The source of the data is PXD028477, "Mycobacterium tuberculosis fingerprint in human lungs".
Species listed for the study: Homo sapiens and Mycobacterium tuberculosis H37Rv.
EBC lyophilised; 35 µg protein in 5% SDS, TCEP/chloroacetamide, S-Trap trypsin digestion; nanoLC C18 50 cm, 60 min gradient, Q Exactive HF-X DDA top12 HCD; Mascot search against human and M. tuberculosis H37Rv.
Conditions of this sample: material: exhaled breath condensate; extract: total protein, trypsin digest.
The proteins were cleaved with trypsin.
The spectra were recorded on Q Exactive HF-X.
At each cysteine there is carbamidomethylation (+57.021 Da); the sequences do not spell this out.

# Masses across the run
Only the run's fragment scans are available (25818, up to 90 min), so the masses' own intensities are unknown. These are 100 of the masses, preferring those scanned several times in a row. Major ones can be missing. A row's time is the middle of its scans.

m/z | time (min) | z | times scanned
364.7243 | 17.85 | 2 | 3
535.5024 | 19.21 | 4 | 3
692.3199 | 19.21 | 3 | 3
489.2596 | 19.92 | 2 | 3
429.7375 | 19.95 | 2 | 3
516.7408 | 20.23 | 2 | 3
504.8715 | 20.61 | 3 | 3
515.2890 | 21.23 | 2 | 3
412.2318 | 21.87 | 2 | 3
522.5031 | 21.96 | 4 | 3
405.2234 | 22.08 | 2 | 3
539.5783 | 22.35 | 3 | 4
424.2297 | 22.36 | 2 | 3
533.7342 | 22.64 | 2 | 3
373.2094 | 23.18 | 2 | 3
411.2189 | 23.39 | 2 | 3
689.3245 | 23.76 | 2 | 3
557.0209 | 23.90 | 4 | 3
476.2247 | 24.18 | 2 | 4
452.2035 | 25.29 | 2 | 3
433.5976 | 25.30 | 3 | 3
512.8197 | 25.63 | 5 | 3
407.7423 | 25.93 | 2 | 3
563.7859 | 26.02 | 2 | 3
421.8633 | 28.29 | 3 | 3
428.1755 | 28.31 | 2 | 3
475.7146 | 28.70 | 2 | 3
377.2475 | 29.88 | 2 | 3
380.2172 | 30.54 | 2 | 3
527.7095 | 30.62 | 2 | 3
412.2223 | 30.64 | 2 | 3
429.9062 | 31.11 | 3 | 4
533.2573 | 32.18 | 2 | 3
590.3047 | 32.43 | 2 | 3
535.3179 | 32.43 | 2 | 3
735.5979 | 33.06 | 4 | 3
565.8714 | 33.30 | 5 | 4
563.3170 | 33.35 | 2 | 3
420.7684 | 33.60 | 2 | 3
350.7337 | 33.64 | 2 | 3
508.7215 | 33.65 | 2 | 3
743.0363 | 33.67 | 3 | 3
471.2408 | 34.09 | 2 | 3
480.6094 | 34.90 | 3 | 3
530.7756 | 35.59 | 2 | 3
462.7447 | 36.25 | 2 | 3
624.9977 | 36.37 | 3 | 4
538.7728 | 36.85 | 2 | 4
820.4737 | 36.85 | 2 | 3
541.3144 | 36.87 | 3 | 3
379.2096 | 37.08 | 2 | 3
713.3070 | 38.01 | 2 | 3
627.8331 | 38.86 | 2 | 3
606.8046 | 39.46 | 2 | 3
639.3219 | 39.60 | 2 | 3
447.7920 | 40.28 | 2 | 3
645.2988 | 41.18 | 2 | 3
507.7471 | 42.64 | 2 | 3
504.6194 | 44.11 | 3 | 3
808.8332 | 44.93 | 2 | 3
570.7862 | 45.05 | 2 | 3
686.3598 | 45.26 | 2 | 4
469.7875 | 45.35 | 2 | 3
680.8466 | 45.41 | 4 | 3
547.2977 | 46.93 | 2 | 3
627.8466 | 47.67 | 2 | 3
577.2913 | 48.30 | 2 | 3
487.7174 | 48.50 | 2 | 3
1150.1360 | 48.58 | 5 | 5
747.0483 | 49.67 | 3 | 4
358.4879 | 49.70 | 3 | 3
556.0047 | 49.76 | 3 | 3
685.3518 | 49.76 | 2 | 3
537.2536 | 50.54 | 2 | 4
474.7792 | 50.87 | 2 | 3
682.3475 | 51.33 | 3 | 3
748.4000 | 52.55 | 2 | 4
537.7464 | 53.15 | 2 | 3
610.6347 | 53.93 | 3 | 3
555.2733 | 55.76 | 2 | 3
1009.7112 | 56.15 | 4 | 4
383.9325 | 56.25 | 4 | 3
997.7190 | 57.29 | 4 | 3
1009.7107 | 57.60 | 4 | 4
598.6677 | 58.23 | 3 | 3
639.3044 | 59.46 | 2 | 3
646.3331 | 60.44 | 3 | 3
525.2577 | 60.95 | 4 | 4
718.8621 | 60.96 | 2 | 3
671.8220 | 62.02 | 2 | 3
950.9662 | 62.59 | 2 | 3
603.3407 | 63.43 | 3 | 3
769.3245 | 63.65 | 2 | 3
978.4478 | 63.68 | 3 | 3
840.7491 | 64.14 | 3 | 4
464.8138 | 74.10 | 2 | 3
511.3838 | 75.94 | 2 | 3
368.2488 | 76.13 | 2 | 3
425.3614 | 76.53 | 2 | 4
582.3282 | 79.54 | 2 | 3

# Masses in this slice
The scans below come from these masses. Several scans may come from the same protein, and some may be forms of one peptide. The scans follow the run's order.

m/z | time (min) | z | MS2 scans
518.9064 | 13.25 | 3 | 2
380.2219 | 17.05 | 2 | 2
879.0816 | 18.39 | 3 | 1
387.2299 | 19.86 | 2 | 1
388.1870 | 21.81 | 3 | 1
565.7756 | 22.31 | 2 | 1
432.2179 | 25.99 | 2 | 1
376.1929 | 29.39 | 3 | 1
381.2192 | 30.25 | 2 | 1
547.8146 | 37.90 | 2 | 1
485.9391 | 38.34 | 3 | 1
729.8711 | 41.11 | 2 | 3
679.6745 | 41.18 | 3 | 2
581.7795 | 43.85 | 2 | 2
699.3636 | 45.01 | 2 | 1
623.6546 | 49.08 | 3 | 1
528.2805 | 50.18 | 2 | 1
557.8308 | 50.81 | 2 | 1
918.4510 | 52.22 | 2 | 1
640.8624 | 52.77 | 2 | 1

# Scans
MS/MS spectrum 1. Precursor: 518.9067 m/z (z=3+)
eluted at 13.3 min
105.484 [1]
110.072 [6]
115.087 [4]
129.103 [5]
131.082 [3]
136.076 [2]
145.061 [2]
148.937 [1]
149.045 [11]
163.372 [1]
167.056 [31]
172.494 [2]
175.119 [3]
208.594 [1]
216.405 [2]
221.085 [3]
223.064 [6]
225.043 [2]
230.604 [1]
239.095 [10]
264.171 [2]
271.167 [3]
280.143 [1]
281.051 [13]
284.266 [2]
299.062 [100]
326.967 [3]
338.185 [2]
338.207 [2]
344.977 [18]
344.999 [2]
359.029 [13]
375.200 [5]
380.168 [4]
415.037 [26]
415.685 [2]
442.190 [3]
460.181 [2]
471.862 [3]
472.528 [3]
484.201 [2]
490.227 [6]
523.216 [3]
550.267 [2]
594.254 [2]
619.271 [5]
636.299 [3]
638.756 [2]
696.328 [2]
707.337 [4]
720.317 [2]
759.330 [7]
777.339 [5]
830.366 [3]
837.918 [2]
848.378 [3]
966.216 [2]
Fragment matches: 136.076: Y immonium, 175.119: y1, 264.171: a2, 375.200: y3, 380.168: y7-18(2+), 415.685: y8-18(2+), 490.227: y4, 619.271: y5, 636.299: b6, 707.337: b7, 720.317: y6, 759.330: y7-18, 777.339: y7, 830.366: y8-18, 848.378: y8
Putative IDs:
* KYSEGAAAGTEDAER: 99%
From: ESX-1 secretion-associated protein EspA (espA, P9WJE1, Mycobacterium tuberculosis)

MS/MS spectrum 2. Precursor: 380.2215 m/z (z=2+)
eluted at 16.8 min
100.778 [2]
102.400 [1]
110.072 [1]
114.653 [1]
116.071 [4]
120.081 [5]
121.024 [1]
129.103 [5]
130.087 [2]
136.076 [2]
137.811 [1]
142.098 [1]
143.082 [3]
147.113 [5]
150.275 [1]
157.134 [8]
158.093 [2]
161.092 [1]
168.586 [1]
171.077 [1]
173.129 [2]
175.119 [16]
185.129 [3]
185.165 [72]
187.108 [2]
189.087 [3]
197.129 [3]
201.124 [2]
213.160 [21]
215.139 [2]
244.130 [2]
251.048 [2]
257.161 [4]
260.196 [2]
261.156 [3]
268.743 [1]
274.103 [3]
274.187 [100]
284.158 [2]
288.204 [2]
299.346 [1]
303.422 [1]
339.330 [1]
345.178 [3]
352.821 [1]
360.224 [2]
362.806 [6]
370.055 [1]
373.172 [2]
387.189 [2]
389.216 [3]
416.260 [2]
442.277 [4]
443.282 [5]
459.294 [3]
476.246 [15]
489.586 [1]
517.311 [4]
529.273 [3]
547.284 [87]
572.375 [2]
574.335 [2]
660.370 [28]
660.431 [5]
Fragment matches: 157.134: int(LA-28), 158.093: y1-17, 175.119: y1, 185.129: int(LA), 185.165: a2, 213.160: b2, 257.161: y2-17, 274.103: int(ASD), 274.187: y2, 373.172: int(ASDV), 387.189: int(LASD), 389.216: y3, 476.246: y4, 529.273: y5-18, 547.284: y5, 660.370: y6
Putative IDs:
* VLASDVR: 99%
From: NADP-dependent alcohol dehydrogenase C (adhC, P9WQC5, Mycobacterium tuberculosis)

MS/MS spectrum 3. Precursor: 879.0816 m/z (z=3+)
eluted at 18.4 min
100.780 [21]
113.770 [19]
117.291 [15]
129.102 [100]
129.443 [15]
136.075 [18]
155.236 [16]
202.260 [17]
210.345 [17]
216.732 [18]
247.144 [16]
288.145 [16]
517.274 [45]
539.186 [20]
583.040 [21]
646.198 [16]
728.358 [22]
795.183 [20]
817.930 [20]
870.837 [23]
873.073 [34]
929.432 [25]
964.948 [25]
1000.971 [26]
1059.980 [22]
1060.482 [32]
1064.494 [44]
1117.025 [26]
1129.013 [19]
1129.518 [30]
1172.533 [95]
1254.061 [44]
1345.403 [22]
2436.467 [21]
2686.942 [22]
Fragment matches: 129.102: y1-18, 136.075: Y immonium, 517.274: y6, 728.358: y15(2+), 873.073: p-18(3+), 929.432: y19(2+), 964.948: y20(2+), 1059.980: b21(2+), 1060.482: b21(2+) iso1, 1064.494: y23(2+), 1129.013: y24(2+), 1129.518: y24(2+) iso1, 1172.533: y25(2+), 1254.061: y26(2+)
Putative IDs:
* KYSEGAAAGTEDAERAPVEADAGGGQK: 90%
From: ESX-1 secretion-associated protein EspA (espA, P9WJE1, Mycobacterium tuberculosis)

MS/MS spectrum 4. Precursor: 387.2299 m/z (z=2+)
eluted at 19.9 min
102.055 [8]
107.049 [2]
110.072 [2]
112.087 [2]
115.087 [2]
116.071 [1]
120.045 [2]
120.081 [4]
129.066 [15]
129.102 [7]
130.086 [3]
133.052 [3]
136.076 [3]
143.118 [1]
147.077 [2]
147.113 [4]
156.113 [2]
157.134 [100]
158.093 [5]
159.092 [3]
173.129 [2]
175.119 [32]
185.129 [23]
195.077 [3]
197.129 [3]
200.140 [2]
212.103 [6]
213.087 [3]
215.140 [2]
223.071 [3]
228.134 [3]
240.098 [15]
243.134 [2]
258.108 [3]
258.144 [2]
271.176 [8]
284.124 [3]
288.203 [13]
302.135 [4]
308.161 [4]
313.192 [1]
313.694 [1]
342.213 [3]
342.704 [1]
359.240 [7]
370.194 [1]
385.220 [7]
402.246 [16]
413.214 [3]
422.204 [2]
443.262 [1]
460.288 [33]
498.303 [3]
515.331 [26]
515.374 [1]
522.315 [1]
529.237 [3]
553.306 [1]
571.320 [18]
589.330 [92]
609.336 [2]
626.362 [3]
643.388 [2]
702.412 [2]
Fragment matches: 102.055: E immonium, 112.087: R-17 immonium, 157.134: a2, 158.093: y1-17, 175.119: y1, 185.129: b2, 215.140: int(IE-28), 243.134: int(IE), 271.176: y2-17, 284.124: int(ETA-18), 288.203: y2, 302.135: int(ETA), 342.213: y3-17, 342.704: y6-18(2+), 359.240: y3, 443.262: y4-17, 460.288: y4, 571.320: y5-18, 589.330: y5, 702.412: y6
Putative IDs:
* AIETAIR: 99%
From: Ribosome-recycling factor (frr, P9WGY1, Mycobacterium tuberculosis)

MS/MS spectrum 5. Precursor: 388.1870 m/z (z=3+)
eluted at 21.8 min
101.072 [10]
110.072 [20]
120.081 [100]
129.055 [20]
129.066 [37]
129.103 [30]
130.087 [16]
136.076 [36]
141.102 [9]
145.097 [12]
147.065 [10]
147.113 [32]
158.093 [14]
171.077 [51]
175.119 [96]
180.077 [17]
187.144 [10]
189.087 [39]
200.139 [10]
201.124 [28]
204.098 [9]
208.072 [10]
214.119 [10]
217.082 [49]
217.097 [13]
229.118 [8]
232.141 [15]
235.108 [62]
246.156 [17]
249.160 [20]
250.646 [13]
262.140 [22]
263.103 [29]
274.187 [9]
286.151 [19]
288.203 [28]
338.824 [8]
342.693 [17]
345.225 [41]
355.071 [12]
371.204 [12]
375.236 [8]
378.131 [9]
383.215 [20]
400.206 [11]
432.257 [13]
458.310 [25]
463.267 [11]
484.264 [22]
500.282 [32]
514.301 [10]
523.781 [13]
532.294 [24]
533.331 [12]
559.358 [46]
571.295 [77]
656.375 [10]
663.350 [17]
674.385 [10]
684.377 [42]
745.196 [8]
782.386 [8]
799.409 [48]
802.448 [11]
Fragment matches: 110.072: H immonium, 120.081: F immonium, 158.093: y1-17, 175.119: y1, 189.087: a2, 217.082: b2, 246.156: y2, 286.151: y5(2+), 342.693: y6(2+), 378.131: int(DFD), 383.215: y3, 400.206: y7(2+), 484.264: y4, 571.295: y5, 684.377: y6, 782.386: y7-17, 799.409: y7
Putative IDs:
* TDFDLSTHAR: 99%
From: Glycine--tRNA ligase (glyQS, P9WFV7, Mycobacterium tuberculosis)

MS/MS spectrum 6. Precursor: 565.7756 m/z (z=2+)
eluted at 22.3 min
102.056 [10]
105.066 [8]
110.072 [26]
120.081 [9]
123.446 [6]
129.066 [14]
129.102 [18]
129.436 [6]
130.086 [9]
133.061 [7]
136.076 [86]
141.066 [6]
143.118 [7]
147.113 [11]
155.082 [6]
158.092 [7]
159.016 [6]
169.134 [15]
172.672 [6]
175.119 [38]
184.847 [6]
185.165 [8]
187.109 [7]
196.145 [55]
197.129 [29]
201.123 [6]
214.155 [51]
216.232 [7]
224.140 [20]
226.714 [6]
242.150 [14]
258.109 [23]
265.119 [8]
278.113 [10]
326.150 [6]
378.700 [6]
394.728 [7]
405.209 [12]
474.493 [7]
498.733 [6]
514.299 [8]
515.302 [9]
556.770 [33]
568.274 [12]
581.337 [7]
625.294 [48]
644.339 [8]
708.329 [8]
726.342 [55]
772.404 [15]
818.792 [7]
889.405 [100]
Fragment matches: 102.056: E immonium, 136.076: Y immonium, 158.092: y1-17, 175.119: y1, 214.155: a2, 224.140: b2-18, 242.150: b2, 265.119: int(YT), 405.209: b3, 556.770: p-18(2+), 568.274: y4, 625.294: y5, 708.329: b6-18, 726.342: b6, 889.405: y7
Putative IDs:
* QIYTGYTER: 99%
From: Citrate synthase 1 (gltA2, P9WPD5, Mycobacterium tuberculosis)

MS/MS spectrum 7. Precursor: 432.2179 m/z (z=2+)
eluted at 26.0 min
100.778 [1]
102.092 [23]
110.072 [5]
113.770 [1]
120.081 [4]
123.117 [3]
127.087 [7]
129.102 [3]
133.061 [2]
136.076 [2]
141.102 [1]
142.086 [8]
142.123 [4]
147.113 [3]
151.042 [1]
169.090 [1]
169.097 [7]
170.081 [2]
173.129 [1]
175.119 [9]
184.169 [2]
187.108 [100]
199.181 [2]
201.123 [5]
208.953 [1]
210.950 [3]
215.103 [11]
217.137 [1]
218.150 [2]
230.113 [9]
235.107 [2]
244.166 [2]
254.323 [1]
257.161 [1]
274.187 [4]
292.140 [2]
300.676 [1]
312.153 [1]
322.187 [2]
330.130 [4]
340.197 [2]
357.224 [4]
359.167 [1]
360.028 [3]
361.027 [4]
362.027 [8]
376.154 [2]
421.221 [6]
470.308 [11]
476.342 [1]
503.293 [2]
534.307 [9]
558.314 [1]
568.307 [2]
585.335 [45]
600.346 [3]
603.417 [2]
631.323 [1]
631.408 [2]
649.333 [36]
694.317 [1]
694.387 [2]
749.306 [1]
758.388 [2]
Fragment matches: 175.119: y1, 187.108: a2, 215.103: b2, 257.161: y2-17, 274.187: y2, 330.130: b3, 357.224: y3-64, 376.154: int(DIM(+15.99)), 421.221: y3, 470.308: y4-64, 534.307: y4, 585.335: y5-64, 631.323: y5-18, 649.333: y5
Putative IDs:
* DVDIM(+15.99)VR: 99%
From: Alpha-crystallin (hspX, P9WMK1, Mycobacterium tuberculosis)

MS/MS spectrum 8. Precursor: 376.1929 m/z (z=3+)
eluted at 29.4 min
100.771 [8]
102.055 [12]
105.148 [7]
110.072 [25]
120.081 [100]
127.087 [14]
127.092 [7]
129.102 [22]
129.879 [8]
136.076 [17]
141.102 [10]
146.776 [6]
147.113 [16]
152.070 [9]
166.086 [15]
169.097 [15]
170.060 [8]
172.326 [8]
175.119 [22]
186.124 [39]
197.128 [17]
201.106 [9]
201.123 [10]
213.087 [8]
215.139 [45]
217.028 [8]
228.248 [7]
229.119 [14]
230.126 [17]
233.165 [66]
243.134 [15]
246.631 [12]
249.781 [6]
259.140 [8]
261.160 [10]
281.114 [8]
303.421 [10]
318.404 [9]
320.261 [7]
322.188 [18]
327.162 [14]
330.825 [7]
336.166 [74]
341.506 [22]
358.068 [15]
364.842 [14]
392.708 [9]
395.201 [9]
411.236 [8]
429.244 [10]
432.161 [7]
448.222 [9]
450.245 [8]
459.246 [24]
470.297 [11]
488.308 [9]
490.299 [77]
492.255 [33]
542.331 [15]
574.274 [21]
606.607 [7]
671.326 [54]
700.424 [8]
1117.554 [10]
Fragment matches: 102.055: E immonium, 110.072: H immonium, 120.081: F immonium, 175.119: y1, 186.124: a2, 230.126: y3(2+), 322.188: y2, 327.162: y5-18(2+), 336.166: y5(2+), 392.708: y6(2+), 448.222: y7-18(2+), 459.246: y3, 574.274: y4, 671.326: y5
Putative IDs:
* NVEIPDHFR: 99%
From: Ribosome hibernation promotion factor (hpf, O05886, Mycobacterium tuberculosis)

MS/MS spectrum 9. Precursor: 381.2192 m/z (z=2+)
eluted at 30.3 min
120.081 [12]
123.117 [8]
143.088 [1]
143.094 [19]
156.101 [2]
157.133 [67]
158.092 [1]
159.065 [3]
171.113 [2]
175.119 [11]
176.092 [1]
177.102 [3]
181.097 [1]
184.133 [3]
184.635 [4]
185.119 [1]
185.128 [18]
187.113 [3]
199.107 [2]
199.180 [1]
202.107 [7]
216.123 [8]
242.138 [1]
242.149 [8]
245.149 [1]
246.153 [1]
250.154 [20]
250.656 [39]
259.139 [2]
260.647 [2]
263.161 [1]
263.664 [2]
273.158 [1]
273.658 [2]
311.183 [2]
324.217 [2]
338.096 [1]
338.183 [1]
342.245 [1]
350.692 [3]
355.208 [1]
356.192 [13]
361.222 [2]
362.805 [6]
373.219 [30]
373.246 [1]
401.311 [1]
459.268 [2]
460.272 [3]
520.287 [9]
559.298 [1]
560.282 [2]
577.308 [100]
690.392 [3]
Fragment matches: 120.081: F immonium, 157.133: a2, 158.092: y1-17, 171.113: int(LG), 175.119: y1, 181.097: int(PT-18), 185.128: b2, 199.107: int(PT), 242.149: b3, 259.139: y2-17, 260.647: y4(2+), 355.208: y3-18, 356.192: y3-17, 373.219: y3, 520.287: y4, 559.298: y5-18, 560.282: y5-17, 577.308: y5, 690.392: y6
Putative IDs:
* ALGFPTR: 99%
From: Citrate synthase 1 (gltA2, P9WPD5, Mycobacterium tuberculosis)

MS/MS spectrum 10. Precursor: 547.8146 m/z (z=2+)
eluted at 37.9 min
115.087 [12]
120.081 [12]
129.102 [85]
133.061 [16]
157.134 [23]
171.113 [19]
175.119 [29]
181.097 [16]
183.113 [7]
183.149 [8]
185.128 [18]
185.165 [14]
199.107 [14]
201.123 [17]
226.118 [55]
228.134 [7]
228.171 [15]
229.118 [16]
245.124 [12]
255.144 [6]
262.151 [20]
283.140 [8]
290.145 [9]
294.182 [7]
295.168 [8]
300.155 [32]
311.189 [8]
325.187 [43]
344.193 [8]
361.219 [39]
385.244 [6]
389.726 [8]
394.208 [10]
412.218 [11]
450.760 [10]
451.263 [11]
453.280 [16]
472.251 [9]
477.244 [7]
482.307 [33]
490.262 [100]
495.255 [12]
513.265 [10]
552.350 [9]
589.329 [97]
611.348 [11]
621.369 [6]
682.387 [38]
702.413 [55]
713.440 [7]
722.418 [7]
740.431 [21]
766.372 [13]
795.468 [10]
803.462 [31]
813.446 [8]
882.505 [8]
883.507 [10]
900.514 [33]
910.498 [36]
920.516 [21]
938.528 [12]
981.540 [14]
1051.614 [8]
Fragment matches: 157.134: a2, 175.119: y1, 185.128: b2, 255.144: y2-17, 300.155: b3, 389.726: y7-17(2+), 482.307: y4, 611.348: y5, 682.387: y6, 795.468: y7, 910.498: y8, 920.516: b9, 981.540: y9
Putative IDs:
* IADIAEPLPR: 99%
From: Aminopeptidase N (pepN, L7N655, Mycobacterium tuberculosis)

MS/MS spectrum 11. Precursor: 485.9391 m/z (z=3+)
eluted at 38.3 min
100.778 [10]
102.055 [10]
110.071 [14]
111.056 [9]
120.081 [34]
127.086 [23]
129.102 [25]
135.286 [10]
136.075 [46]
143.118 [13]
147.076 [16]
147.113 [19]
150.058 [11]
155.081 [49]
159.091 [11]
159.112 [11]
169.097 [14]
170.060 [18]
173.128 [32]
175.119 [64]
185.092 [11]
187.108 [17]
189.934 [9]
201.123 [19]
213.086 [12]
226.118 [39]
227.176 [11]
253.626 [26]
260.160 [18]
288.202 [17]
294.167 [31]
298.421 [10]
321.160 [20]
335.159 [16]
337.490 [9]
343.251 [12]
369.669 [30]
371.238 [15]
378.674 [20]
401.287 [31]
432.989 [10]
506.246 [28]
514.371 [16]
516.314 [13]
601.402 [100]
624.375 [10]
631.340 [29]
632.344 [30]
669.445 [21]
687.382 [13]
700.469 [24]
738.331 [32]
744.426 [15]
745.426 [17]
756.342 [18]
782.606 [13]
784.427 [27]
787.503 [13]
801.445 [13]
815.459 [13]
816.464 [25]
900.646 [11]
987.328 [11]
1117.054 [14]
Fragment matches: nothing assigned
Putative IDs: no reliable match
Several fragments fit a peptide of similar m/z: GPALDVLER (2+), giving 155.081: b2, 175.119: y1, 226.118: b3, 516.314: y4, 631.340: y5, 744.426: y6, 815.459: y7

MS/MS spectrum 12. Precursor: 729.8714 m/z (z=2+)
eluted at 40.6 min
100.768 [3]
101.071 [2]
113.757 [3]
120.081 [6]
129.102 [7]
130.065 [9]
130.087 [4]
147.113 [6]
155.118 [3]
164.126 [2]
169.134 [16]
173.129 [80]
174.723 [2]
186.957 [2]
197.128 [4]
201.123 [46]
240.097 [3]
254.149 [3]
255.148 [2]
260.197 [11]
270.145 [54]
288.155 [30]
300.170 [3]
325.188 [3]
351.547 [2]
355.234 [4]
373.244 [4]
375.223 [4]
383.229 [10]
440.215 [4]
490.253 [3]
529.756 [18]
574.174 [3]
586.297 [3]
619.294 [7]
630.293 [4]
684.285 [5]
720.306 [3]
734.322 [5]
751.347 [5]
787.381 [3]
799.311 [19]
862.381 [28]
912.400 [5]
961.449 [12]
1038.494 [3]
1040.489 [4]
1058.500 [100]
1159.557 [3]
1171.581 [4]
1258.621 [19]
Fragment matches: 129.102: y1-18, 130.087: y1-17, 147.113: y1, 169.134: int(PV-28), 173.129: a2, 197.128: int(PV), 201.123: b2, 254.149: int(PVG), 260.197: y2, 270.145: b3-18, 288.155: b3, 325.188: int(PVGA), 375.223: y3, 383.229: b4-18, 440.215: int(PVGAD), 490.253: y4, 529.756: y10(2+), 586.297: y11(2+), 619.294: y5, 734.322: y6, 862.381: y8, 961.449: y9, 1040.489: y10-18, 1058.500: y10, 1171.581: y11, 1258.621: y12
Putative IDs:
* TVSLPVGADEDDIK: 99%
From: Alpha-crystallin (hspX, P9WMK1, Mycobacterium tuberculosis)

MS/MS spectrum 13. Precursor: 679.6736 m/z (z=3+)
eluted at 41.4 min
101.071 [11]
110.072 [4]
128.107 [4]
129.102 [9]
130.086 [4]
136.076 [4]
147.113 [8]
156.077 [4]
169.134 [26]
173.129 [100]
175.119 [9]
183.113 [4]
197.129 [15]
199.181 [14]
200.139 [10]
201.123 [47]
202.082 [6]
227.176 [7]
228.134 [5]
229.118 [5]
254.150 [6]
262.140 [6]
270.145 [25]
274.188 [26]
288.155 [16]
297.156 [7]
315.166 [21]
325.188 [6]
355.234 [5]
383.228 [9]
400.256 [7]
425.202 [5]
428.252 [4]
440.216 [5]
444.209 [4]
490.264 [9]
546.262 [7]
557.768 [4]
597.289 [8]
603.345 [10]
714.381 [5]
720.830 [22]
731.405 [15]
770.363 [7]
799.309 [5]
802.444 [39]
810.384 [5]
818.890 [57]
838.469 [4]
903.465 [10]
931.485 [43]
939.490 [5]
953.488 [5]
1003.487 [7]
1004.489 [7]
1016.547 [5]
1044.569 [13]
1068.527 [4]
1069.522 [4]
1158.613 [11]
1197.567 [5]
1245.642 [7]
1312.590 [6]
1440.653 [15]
Compared with scan 12, this peptide measures about 578.27 Da heavier. Recurring here: that scan's b2, b3 and y1. Shifted by that mass: scan 12's y2 to 838.469 (y7 here), y3 to 953.488 (y8 here), y4 to 1068.527 (y9 here), y5 to 1197.567 (y10 here), y6 to 1312.590 (y11 here).
Fragment matches: 129.102: y1-18, 130.086: y1-17, 136.076: Y immonium, 147.113: y1, 169.134: int(PV-28), 173.129: a2, 183.113: b2-18, 197.129: int(PV), 200.139: int(KA), 201.123: b2, 228.134: int(VGA), 229.118: int(DI), 254.150: int(PVG), 262.140: y2, 270.145: b3-18, 288.155: b3, 325.188: int(PVGA), 383.228: b4-18, 425.202: y3, 428.252: int(DIKA), 440.216: int(PVGAD), 597.289: y5, 720.830: y13(2+), 770.363: y14(2+), 810.384: y15-17(2+), 818.890: y15(2+), 838.469: y7, 953.488: y8, 1068.527: y9, 1069.522: y9 iso1, 1197.567: y10, 1312.590: y11, 1440.653: y13
Putative IDs:
* TVSLPVGADEDDIKATYDK: 99%
From: Alpha-crystallin (hspX, P9WMK1, Mycobacterium tuberculosis)

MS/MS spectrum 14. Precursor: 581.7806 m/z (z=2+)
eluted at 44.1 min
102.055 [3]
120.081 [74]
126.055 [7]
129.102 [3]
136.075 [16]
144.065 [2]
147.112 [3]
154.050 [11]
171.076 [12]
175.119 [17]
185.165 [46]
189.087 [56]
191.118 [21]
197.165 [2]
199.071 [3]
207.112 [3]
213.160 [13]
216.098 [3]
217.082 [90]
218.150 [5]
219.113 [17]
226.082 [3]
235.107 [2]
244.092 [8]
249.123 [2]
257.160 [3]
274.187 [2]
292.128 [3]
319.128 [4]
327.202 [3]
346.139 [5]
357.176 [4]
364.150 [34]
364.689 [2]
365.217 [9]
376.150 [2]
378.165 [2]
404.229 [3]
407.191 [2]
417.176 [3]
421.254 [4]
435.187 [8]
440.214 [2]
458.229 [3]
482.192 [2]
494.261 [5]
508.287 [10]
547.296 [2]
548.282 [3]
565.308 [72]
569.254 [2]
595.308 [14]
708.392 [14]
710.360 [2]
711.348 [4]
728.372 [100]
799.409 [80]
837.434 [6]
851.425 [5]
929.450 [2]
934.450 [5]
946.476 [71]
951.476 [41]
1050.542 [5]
Fragment matches: 102.055: E immonium, 120.081: F immonium, 136.075: Y immonium, 175.119: y1, 189.087: a2, 191.118: int(FA-28), 199.071: b2-18, 207.112: int(AY-28), 217.082: b2, 219.113: int(FA), 235.107: int(AY), 257.160: y2-17, 274.187: y2, 292.128: int(AYG), 346.139: b3-18, 364.150: b3, 364.689: y6(2+), 404.229: y3-17, 407.191: a4, 417.176: b4-18, 421.254: y3, 435.187: b4, 508.287: y4, 547.296: y5-18, 548.282: y5-17, 565.308: y5, 710.360: y6-18, 711.348: y6-17, 728.372: y6, 799.409: y7, 929.450: y8-17, 946.476: y8
Putative IDs:
* SEFAYGSFVR: 99%
From: Alpha-crystallin (hspX, P9WMK1, Mycobacterium tuberculosis)

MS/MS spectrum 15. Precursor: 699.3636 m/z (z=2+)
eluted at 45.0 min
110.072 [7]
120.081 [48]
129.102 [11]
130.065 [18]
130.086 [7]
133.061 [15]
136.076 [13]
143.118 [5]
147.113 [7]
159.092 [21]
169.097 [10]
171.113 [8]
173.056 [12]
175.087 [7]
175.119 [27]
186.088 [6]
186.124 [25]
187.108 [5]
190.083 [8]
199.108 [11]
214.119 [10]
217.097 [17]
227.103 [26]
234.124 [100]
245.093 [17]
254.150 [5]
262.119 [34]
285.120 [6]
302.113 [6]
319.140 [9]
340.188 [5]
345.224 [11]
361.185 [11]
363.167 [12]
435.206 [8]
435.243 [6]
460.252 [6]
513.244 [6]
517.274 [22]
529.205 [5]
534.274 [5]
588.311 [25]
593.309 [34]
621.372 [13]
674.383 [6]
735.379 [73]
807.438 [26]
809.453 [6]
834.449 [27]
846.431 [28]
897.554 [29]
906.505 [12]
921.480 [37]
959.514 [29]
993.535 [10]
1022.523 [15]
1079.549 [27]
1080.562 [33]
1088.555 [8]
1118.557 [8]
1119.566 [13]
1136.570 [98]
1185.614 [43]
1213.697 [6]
Fragment matches: 136.076: Y immonium, 143.118: a2, 171.113: b2, 175.119: y1, 254.150: b3-64, 345.224: y3, 621.372: y5, 807.438: y7, 906.505: y8, 993.535: y9, 1080.562: y10
Putative IDs:
* VAM(+15.99)SSVADYLAVR: 90%
From: Glycine--tRNA ligase (glyQS, P9WFV7, Mycobacterium tuberculosis)

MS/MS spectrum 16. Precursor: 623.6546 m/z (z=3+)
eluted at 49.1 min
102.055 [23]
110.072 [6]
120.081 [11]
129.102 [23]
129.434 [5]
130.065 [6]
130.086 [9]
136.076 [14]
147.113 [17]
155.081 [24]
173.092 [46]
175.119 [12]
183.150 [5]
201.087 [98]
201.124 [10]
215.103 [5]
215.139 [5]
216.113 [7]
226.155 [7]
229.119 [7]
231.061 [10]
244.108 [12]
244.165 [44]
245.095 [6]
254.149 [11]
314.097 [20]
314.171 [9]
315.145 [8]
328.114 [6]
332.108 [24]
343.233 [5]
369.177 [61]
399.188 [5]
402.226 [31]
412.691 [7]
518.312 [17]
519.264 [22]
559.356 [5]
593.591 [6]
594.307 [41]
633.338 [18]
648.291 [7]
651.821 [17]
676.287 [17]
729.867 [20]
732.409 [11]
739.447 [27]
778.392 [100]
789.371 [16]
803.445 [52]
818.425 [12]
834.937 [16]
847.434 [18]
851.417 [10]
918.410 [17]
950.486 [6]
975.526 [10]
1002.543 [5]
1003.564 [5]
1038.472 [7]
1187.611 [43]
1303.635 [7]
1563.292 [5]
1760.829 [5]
Fragment matches: 102.055: E immonium, 155.081: int(PG), 173.092: a2, 175.119: y1, 201.087: b2, 201.124: int(DI-28), 215.103: int(VD), 229.119: int(DI), 254.149: int(PGV), 314.171: b3, 328.114: int(DPD), 369.177: int(PGVD), 518.312: y4, 519.264: y14(3+), 594.307: y10(2+), 633.338: y5, 651.821: y11(2+), 729.867: y13(2+), 732.409: y6, 778.392: y14(2+), 834.937: y15(2+), 847.434: y7, 975.526: y8, 1187.611: y10
Putative IDs:
* AELPGVDPDKDVDIMVR: 99%
From: Alpha-crystallin (hspX, P9WMK1, Mycobacterium tuberculosis)

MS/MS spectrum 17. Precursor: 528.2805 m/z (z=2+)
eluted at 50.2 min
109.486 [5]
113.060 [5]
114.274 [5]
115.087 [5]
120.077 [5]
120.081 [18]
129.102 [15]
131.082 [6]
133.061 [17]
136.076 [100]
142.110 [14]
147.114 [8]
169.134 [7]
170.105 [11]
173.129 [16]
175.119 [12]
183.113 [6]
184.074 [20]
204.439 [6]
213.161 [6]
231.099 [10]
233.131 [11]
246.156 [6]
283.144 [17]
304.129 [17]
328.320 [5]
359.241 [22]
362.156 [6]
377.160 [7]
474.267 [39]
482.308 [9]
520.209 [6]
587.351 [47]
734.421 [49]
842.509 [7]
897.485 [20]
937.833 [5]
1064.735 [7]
Fragment matches: 120.081: F immonium, 131.082: a2, 136.076: Y immonium, 175.119: y1, 246.156: y2, 304.129: b3-18, 359.241: y3, 474.267: y4, 587.351: y5, 734.421: y6, 897.485: y7
Putative IDs:
* GTYFIDLAR: 99%
From: (3R)-3-[(carboxymethyl)amino]fatty acid oxygenase/decarboxylase (Rv0097, P9WG83, Mycobacterium tuberculosis)

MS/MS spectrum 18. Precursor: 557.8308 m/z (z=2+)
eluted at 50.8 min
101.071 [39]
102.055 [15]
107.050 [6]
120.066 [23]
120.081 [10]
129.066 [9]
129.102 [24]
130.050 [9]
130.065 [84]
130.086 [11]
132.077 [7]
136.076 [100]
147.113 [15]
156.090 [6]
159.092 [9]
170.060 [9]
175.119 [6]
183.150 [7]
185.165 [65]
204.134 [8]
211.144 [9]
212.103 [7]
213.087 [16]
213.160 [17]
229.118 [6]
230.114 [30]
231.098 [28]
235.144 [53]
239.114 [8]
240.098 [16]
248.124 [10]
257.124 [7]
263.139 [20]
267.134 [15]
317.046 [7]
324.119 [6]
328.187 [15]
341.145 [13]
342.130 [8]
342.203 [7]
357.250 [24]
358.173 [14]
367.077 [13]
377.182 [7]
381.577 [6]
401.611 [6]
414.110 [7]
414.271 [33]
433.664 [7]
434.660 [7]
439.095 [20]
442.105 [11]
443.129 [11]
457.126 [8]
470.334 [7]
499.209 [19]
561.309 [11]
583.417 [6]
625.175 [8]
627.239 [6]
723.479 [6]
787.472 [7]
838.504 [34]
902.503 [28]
Fragment matches: 129.102: y1-18, 130.086: y1-17, 147.113: y1, 185.165: a2, 204.134: y2, 213.160: b2, 328.187: b3, 414.271: y4, 561.309: y5, 723.479: y7-64, 787.472: y7, 838.504: y8-64, 902.503: y8
Putative IDs:
* VIDLIM(+15.99)PIGK: 99%
From: Transcription termination factor Rho (rho, P9WHF3, Mycobacterium tuberculosis)

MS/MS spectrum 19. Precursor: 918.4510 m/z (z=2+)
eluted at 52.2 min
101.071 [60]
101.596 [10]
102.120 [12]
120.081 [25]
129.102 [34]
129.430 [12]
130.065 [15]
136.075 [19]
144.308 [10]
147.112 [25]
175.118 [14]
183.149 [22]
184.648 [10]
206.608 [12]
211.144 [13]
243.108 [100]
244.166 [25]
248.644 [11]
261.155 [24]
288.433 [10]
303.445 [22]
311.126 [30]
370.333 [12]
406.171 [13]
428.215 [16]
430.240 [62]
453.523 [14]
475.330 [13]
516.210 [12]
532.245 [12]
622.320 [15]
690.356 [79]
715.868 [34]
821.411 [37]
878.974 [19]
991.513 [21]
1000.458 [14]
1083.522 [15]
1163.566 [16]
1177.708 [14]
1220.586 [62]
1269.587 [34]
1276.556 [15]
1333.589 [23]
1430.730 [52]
Fragment matches: 101.071: Q immonium, 120.081: F immonium, 129.102: y1-18, 136.075: Y immonium, 147.112: y1, 243.108: b3, 261.155: y3, 406.171: b4, 428.215: int(IAQD), 622.320: y6, 715.868: y15(2+), 821.411: y8, 991.513: y10, 1163.566: y12, 1220.586: y13, 1430.730: y15
Putative IDs:
* GGQYPIGGDGIAQDFVGGK: 99%
From: Possible conserved transmembrane alanine and glycine rich protein (Rv2721c, I6XF52, Mycobacterium tuberculosis)

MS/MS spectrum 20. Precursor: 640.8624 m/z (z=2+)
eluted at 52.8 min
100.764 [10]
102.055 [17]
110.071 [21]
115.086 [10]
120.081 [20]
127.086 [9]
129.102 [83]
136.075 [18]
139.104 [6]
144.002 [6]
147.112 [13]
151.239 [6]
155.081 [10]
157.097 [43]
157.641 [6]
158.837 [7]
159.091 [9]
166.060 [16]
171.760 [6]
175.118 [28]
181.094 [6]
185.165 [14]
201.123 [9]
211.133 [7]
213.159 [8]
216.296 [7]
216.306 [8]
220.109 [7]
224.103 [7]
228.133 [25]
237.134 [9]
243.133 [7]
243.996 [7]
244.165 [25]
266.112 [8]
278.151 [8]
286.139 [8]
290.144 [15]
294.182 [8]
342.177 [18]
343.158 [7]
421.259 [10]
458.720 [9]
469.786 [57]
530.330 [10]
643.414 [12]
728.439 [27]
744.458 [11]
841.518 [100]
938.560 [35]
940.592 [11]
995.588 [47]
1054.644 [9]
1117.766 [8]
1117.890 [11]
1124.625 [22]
Fragment matches: 102.055: E immonium, 127.086: int(GP-28), 129.102: a2, 155.081: int(GP), 157.097: b2, 175.118: y1, 243.133: int(IE), 286.139: b3, 343.158: b4, 421.259: y7(2+), 469.786: y8(2+), 530.330: y4, 643.414: y5, 744.458: y6, 841.518: y7, 938.560: y8, 995.588: y9, 1124.625: y10
Putative IDs:
* GVEGPPTIELLR: 99%
From: Coenzyme A biosynthesis bifunctional protein CoaBC (coaBC, P9WNZ1, Mycobacterium tuberculosis)

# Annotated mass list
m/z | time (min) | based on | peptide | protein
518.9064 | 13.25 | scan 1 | KYSEGAAAGTEDAER | espA
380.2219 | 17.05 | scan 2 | VLASDVR | adhC
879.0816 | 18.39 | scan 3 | KYSEGAAAGTEDAERAPVEADAGGGQK | espA
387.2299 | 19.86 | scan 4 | AIETAIR | frr
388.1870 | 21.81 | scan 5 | TDFDLSTHAR | glyQS
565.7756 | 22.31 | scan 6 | QIYTGYTER | gltA2
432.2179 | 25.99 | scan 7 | DVDIM(+15.99)VR | hspX
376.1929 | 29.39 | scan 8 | NVEIPDHFR | hpf
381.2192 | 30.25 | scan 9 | ALGFPTR | gltA2
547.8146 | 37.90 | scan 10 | IADIAEPLPR | pepN
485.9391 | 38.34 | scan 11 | unknown | -
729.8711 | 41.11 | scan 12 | TVSLPVGADEDDIK | hspX
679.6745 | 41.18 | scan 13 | TVSLPVGADEDDIKATYDK | hspX
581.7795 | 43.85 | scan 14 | SEFAYGSFVR | hspX
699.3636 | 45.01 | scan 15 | VAM(+15.99)SSVADYLAVR | glyQS
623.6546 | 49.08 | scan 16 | AELPGVDPDKDVDIMVR | hspX
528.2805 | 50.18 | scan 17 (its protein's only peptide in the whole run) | GTYFIDLAR | Rv0097 (rests on one peptide)
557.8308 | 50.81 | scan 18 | VIDLIM(+15.99)PIGK | rho
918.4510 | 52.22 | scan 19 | GGQYPIGGDGIAQDFVGGK | Possible conserved transmembrane alanine and glycine rich protein (I6XF52)
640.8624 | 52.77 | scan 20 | GVEGPPTIELLR | coaBC

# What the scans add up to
- Scans 1 and 3: 2 peptides of ESX-1 secretion-associated protein EspA (espA, P9WJE1, Mycobacterium tuberculosis). These scans cover residues 359-385 of its 392 residues.
- Scans 5 and 15: 2 peptides of Glycine--tRNA ligase (glyQS, P9WFV7, Mycobacterium tuberculosis). These scans cover residues 292-301 and 447-459 of its 463 residues.
- Scans 6 and 9: 2 peptides of Citrate synthase 1 (gltA2, P9WPD5, Mycobacterium tuberculosis). These scans cover residues 375-381 and 415-423 of its 431 residues.
- Scans 7, 12, 13, 14 and 16: 5 peptides of Alpha-crystallin (hspX, P9WMK1, Mycobacterium tuberculosis). These scans cover residues 55-71 and 91-119 of its 144 residues.